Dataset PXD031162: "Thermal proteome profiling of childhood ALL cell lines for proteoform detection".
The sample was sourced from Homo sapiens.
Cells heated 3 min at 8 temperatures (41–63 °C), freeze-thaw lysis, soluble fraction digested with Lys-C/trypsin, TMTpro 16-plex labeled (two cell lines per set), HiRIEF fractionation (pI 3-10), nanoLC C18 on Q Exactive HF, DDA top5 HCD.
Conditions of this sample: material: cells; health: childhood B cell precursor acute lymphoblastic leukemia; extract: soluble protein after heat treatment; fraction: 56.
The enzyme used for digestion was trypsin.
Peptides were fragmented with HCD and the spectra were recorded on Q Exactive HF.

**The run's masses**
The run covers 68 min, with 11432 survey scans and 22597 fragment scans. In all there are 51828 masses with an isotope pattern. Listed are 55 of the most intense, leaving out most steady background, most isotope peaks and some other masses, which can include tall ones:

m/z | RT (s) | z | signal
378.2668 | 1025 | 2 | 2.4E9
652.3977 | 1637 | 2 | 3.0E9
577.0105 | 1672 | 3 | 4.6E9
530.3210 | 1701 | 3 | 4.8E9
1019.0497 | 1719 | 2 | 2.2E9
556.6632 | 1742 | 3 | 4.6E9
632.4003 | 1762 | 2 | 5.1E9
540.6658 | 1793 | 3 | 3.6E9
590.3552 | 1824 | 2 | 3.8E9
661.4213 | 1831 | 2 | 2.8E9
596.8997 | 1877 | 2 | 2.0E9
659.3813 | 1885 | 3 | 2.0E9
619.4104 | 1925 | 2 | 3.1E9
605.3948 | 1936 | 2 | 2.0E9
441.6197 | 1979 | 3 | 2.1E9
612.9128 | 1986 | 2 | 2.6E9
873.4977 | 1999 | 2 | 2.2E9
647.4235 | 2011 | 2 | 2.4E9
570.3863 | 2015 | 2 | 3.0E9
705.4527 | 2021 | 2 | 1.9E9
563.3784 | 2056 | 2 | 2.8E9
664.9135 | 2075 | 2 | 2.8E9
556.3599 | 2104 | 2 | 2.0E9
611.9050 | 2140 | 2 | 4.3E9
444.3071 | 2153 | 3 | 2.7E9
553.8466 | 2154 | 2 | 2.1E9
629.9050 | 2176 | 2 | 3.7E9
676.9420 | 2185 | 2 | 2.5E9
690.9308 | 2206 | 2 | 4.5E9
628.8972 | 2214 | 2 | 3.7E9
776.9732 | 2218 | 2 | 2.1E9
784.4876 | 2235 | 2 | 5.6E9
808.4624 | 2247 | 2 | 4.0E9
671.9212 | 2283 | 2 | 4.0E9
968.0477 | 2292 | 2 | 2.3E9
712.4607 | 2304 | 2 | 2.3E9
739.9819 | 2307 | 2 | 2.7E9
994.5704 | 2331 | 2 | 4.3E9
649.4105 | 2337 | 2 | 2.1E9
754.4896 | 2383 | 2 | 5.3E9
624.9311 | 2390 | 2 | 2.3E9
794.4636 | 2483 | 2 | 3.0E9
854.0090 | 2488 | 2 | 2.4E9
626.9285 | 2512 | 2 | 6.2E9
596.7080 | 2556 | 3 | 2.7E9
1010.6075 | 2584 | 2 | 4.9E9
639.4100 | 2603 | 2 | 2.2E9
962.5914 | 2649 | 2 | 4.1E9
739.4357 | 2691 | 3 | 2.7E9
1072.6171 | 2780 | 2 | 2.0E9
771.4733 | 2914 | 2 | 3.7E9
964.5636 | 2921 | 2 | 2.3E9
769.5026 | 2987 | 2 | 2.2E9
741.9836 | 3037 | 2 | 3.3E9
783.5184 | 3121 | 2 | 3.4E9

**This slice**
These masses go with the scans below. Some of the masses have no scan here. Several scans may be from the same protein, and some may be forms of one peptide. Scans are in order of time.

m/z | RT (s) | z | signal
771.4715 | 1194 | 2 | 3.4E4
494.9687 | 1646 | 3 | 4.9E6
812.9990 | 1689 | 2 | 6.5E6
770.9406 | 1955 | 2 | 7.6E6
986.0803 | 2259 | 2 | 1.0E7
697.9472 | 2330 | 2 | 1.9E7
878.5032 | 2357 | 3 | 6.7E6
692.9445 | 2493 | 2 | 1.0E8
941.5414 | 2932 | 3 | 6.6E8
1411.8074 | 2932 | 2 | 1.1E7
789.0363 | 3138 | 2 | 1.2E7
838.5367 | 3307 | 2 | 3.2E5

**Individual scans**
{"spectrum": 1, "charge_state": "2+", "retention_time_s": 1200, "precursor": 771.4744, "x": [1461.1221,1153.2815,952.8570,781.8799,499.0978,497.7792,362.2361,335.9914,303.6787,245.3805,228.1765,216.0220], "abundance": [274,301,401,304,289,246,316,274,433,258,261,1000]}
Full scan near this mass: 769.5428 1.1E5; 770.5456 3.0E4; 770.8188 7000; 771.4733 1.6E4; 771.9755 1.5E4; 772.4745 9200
Peak annotations: none
Top hit: unknown

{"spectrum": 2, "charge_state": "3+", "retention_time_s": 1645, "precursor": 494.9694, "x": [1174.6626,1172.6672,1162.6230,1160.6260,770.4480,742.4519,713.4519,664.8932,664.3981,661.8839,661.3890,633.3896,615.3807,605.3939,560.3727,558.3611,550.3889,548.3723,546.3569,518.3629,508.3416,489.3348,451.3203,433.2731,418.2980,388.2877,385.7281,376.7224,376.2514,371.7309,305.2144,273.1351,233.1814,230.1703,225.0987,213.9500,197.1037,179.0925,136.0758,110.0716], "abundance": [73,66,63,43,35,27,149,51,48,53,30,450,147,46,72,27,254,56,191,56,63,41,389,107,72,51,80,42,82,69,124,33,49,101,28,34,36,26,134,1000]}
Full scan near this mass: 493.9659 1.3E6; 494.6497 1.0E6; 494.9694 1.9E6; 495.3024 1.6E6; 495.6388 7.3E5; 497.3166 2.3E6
Peak annotations: y1 (451.3203) | y2 (550.3889) | y3 (713.4519) | b1 (376.2514) | b2 (433.2731) | b3 (546.3569) | b4 (633.3896) | b5 (770.4480) | b5++ (385.7281) | b4-H2O (615.3807) | b5-H2O++ (376.7224) | a3 (518.3629) | a4 (605.3939) | a5 (742.4519) | internal-SH-CO (197.1037) | internal-SH (225.0987) | Imm-H (110.0716) | Imm-Y (136.0758) | intact tag (305.2144)
Top hit: (tmtpro)-AGLSHYVK(tmtpro) 99%

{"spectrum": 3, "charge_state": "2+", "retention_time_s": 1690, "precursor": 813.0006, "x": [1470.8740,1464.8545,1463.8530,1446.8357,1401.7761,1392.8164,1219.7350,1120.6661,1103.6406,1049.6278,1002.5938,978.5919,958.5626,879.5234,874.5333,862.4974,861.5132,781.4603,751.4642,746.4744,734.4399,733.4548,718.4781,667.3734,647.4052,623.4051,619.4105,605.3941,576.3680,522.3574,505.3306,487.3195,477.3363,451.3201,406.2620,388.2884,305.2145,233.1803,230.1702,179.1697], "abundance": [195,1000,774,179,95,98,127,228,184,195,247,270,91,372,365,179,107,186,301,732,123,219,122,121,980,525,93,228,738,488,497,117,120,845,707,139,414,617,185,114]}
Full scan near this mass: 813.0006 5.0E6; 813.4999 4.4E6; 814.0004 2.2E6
Peak annotations: y1 (451.3201) | y2 (522.3574) | y3 (623.4051) | y4 (751.4642) | y5 (879.5234) | y6 (978.5919) | y7 (1049.6278) | y8 (1120.6661) | y9 (1219.7350) | b1 (406.2620) | b2 (505.3306) | b3 (576.3680) | b4 (647.4052) | b5 (746.4744) | b6 (874.5333) | b7 (1002.5938) | b8 (1103.6406) | y3-H2O (605.3941) | y4-H2O (733.4548) | y4-NH3 (734.4399) | y5-H2O (861.5132) | y5-NH3 (862.4974) | b2-H2O (487.3195) | a2 (477.3363) | a4 (619.4105) | a5 (718.4781) | intact tag (305.2145)
Top hit: (tmtpro)-TVAAVQQTAK(tmtpro) 99%

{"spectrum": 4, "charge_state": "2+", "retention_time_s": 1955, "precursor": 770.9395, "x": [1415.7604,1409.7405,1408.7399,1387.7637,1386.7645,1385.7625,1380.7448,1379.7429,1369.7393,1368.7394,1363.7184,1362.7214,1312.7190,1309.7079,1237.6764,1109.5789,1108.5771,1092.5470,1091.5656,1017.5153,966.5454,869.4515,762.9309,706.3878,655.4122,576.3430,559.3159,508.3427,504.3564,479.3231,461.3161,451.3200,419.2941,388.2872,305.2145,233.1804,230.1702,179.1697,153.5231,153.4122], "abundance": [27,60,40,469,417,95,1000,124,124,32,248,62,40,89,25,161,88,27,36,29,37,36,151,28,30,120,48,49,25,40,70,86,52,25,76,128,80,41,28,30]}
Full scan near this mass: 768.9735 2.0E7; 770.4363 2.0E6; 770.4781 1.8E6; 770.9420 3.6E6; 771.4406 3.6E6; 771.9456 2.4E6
Peak annotations: y1 (451.3200) | y2 (508.3427) | y3 (655.4122) | b1 (461.3161) | b2 (576.3430) | b2-NH3 (559.3159) | b3-NH3 (706.3878) | b4-NH3 (869.4515) | intact tag (305.2145)
Top hit: (tmtpro)-RDFYFGK(tmtpro) 85%

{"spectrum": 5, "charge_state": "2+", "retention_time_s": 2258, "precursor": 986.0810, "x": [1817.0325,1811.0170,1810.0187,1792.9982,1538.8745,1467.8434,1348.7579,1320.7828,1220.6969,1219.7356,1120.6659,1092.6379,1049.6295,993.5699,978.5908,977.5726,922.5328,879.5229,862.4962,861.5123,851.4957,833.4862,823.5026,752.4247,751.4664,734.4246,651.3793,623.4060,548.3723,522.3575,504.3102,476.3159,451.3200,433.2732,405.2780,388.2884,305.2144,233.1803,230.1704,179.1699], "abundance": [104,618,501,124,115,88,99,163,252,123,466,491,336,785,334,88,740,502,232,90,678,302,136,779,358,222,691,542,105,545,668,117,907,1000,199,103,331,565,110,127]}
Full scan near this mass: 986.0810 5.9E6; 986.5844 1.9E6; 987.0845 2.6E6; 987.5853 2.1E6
Compared with scan 3, this peptide measures about 346.16 Da heavier. Recurring here: scan 3's y2, y3, y4, y5, y6, y7, y8 and y9. Shifted by that mass: scan 3's b1 to 752.4247 (b4 here), b2 to 851.4957 (b5 here), b3 to 922.5328 (b6 here), b4 to 993.5699 (b7 here), b5 to 1092.6379 (b8 here).
Peak annotations: y1 (451.3200) | y2 (522.3575) | y3 (623.4060) | y4 (751.4664) | y5 (879.5229) | y6 (978.5908) | y7 (1049.6295) | y8 (1120.6659) | y9 (1219.7356) | y10 (1320.7828) | y11 (1467.8434) | y11++ (734.4246) | y12 (1538.8745) | b1 (433.2732) | b2 (504.3102) | b3 (651.3793) | b4 (752.4247) | b5 (851.4957) | b6 (922.5328) | b7 (993.5699) | b8 (1092.6379) | b9 (1220.6969) | b10 (1348.7579) | y5-H2O (861.5123) | y5-NH3 (862.4962) | b5-H2O (833.4862) | a1 (405.2780) | a2 (476.3159) | a5 (823.5026) | prec-NH3++ (977.5726) | intact tag (305.2144)
Top hit: (tmtpro)-QAFTVAAVQQTAK(tmtpro) 99%

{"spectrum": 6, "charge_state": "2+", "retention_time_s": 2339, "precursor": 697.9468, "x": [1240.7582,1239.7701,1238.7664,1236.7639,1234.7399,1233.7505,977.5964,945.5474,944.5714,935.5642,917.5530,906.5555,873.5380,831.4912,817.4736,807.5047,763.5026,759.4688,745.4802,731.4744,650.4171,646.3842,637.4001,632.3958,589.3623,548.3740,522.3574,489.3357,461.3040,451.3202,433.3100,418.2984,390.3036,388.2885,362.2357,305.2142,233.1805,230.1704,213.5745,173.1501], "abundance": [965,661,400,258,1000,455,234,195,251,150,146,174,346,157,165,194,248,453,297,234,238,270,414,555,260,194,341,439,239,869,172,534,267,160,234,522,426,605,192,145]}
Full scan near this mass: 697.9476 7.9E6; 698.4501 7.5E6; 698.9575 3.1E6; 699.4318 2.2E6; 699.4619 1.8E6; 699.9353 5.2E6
Peak annotations: y1 (451.3202) | y2 (522.3574) | y3 (650.4171) | y4 (763.5026) | y5 (906.5555) | y6 (977.5964) | b1 (418.2984) | b2 (489.3357) | b3 (632.3958) | b4 (745.4802) | b5 (873.5380) | b6 (944.5714) | y1-H2O (433.3100) | a1 (390.3036) | intact tag (305.2142)
Top hit: (tmtpro)-LAE(me)LQAK(tmtpro) 90%

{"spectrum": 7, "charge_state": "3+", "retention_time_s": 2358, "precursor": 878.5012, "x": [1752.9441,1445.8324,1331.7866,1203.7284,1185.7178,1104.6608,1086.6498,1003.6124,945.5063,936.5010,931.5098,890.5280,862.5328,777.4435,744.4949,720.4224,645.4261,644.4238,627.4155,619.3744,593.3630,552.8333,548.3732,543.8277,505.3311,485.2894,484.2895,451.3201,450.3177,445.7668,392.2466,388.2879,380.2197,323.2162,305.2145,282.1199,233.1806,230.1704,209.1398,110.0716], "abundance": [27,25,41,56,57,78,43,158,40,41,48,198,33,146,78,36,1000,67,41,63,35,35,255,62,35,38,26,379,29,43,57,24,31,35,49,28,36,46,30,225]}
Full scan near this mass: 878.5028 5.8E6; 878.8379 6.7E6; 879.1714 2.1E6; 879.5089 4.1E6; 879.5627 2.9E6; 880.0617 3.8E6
Peak annotations: y1 (451.3201) | y2 (548.3732) | y3 (645.4261) | y3++ (323.2162) | y4 (744.4949) | b1 (392.2466) | b2 (505.3311) | b3 (619.3744) | b4 (720.4224) | b5 (777.4435) | b6 (890.5280) | b7 (1003.6124) | b8 (1104.6608) | b9 (1203.7284) | b10 (1331.7866) | b11 (1445.8324) | b14 (1752.9441) | b15++ (945.5063) | y3-H2O (627.4155) | b8-H2O (1086.6498) | b9-H2O (1185.7178) | b15-H2O++ (936.5010) | a6 (862.5328) | internal-GSH (282.1199) | Imm-H (110.0716) | intact tag (305.2145)
Top hit: (tmtpro)-SLNTGIITVQNYGSHVPPK(tmtpro) 99%

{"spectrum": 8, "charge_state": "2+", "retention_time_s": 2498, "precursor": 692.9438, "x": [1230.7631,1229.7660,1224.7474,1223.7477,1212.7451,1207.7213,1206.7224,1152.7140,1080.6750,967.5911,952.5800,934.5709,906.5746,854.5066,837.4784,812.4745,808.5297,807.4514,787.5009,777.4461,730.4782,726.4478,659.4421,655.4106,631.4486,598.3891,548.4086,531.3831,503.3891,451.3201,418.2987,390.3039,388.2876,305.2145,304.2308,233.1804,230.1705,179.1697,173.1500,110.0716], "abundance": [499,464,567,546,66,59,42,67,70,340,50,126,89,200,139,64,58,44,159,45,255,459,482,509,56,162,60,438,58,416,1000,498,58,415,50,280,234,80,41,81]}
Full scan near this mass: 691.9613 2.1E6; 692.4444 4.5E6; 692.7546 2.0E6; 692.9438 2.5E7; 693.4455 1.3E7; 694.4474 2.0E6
Peak annotations: y1 (451.3201) | y2 (598.3891) | y3 (655.4106) | y4 (726.4478) | y5 (854.5066) | y6 (967.5911) | b1 (418.2987) | b2 (531.3831) | b3 (659.4421) | b4 (730.4782) | b5 (787.5009) | b6 (934.5709) | y5-NH3 (837.4784) | a1 (390.3039) | a2 (503.3891) | a3 (631.4486) | a6 (906.5746) | intact tag (305.2145)
Top hit: (tmtpro)-ILQAGFK(tmtpro) 99%

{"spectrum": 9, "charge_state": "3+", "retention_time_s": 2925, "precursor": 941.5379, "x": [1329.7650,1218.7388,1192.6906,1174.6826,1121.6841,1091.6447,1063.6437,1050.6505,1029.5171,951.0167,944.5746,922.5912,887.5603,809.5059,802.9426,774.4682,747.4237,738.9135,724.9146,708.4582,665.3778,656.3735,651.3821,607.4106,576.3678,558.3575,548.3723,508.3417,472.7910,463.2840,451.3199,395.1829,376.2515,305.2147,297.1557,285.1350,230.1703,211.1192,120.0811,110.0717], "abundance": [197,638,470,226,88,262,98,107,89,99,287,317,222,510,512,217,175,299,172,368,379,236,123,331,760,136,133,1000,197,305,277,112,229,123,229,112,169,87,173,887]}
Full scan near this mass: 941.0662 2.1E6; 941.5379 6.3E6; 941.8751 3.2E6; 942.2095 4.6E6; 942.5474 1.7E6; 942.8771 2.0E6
Peak annotations: y1 (451.3199) | y2 (508.3417) | y3 (607.4106) | y4 (708.4582) | y5 (809.5059) | y6 (922.5912) | y7 (1050.6505) | y8 (1121.6841) | y9 (1218.7388) | b1 (376.2515) | b2 (463.2840) | b3 (576.3678) | b5 (774.4682) | b6 (887.5603) | b7 (944.5746) | b8 (1091.6447) | b9 (1192.6906) | b10++ (665.3778) | b11++ (738.9135) | b12++ (802.9426) | b15++ (951.0167) | b3-H2O (558.3575) | b9-H2O (1174.6826) | b10-H2O++ (656.3735) | a3 (548.3723) | a8 (1063.6437) | internal-HF (285.1350) | internal-QPA (297.1557) | Imm-H (110.0717) | Imm-F (120.0811) | intact tag (305.2147)
Top hit: (tmtpro)-ASLPTLGFTHFQPAQLTTVGK(tmtpro) 99%

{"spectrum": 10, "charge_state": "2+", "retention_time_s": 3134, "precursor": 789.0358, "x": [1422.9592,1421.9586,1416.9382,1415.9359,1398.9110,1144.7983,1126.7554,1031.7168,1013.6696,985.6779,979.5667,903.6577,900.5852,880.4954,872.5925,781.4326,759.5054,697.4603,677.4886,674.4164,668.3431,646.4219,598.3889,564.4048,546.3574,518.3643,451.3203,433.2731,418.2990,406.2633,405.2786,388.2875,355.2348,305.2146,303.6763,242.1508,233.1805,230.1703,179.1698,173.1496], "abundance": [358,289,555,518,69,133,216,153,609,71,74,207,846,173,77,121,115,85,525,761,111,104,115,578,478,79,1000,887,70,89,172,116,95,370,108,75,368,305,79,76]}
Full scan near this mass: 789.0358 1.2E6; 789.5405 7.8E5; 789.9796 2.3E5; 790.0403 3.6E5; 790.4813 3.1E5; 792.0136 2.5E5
Peak annotations: y1 (451.3203) | y2 (564.4048) | y3 (677.4886) | y5 (903.6577) | y6 (1031.7168) | y7 (1144.7983) | b1 (433.2731) | b2 (546.3574) | b3 (674.4164) | b5 (900.5852) | b6 (1013.6696) | b7 (1126.7554) | a1 (405.2786) | a2 (518.3643) | a3 (646.4219) | a5 (872.5925) | a6 (985.6779) | internal-LQ (242.1508) | internal-LQL (355.2348) | intact tag (305.2146)
Top hit: (tmtpro)-QLQLILLK(tmtpro) 50%; alternatively (tmtpro)-QLQLLLLK(tmtpro) 50%

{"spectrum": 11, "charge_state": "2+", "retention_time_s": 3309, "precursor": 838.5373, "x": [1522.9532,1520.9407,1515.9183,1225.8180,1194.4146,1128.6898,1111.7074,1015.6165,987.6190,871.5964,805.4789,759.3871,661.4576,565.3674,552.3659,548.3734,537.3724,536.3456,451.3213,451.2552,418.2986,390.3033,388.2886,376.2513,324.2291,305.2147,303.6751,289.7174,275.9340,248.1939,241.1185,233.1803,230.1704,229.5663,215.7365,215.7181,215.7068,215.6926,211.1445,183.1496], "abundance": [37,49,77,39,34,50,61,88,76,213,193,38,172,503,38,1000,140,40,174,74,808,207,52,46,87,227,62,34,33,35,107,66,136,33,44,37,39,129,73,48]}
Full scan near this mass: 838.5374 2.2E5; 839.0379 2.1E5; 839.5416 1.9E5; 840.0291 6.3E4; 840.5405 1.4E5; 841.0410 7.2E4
Peak annotations: y1 (451.3213) | y2 (548.3734) | y3 (661.4576) | y5 (871.5964) | y7 (1111.7074) | b1 (418.2986) | b2 (565.3674) | b4 (805.4789) | b6 (1015.6165) | b7 (1128.6898) | a1 (390.3033) | a2 (537.3724) | a6 (987.6190) | internal-PL-CO (183.1496) | internal-PL (211.1445) | internal-PE(me) (241.1185) | internal-PLL (324.2291) | internal-PE(me)PL (451.2552) | intact tag (305.2147)
Top hit: (tmtpro)-LFPE(me)PLLPK(tmtpro) 90%

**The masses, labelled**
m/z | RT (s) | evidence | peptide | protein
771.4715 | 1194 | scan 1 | no label | -
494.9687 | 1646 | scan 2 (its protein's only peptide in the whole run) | (tmtpro)-AGLSHYVK(tmtpro) | CENPT (rests on one peptide)
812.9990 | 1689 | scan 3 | (tmtpro)-TVAAVQQTAK(tmtpro) | TBC1D1
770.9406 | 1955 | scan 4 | (tmtpro)-RDFYFGK(tmtpro) | MAPRE1 (or a close relative)
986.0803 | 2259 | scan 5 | (tmtpro)-QAFTVAAVQQTAK(tmtpro) | TBC1D1
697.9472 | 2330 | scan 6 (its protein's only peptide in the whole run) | (tmtpro)-LAE(me)LQAK(tmtpro) | PDCD5 (or a close relative) (rests on one peptide)
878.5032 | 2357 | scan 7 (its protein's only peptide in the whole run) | (tmtpro)-SLNTGIITVQNYGSHVPPK(tmtpro) | ADAM10 (rests on one peptide)
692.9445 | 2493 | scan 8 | (tmtpro)-ILQAGFK(tmtpro) | MAPRE1
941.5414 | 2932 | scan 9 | (tmtpro)-ASLPTLGFTHFQPAQLTTVGK(tmtpro) | ADSL
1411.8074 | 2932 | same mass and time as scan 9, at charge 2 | (tmtpro)-ASLPTLGFTHFQPAQLTTVGK(tmtpro) | ADSL
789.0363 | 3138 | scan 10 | (tmtpro)-QLQLILLK(tmtpro) (I or L uncertain) | MICAL3 (or a close relative)
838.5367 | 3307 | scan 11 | (tmtpro)-LFPE(me)PLLPK(tmtpro) | MICAL3

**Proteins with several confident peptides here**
- Scans 3 and 5: 2 peptides of TBC1 domain family member 1 (TBC1D1, Q86TI0). These scans cover residues 369-381 of its 1168 residues.
- Scans 4 and 8: 2 peptides of Microtubule-associated protein RP/EB family member 1 (MAPRE1, Q15691). These scans cover residues 77-83 and 214-220 of its 268 residues. 1 of the peptides could also come from a close relative.
- Scans 10 and 11: 2 peptides of [F-actin]-monooxygenase MICAL3 (MICAL3, Q7RTP6). These scans cover residues 161-168 and 1197-1205 of its 2002 residues. 1 of the peptides could also come from a close relative.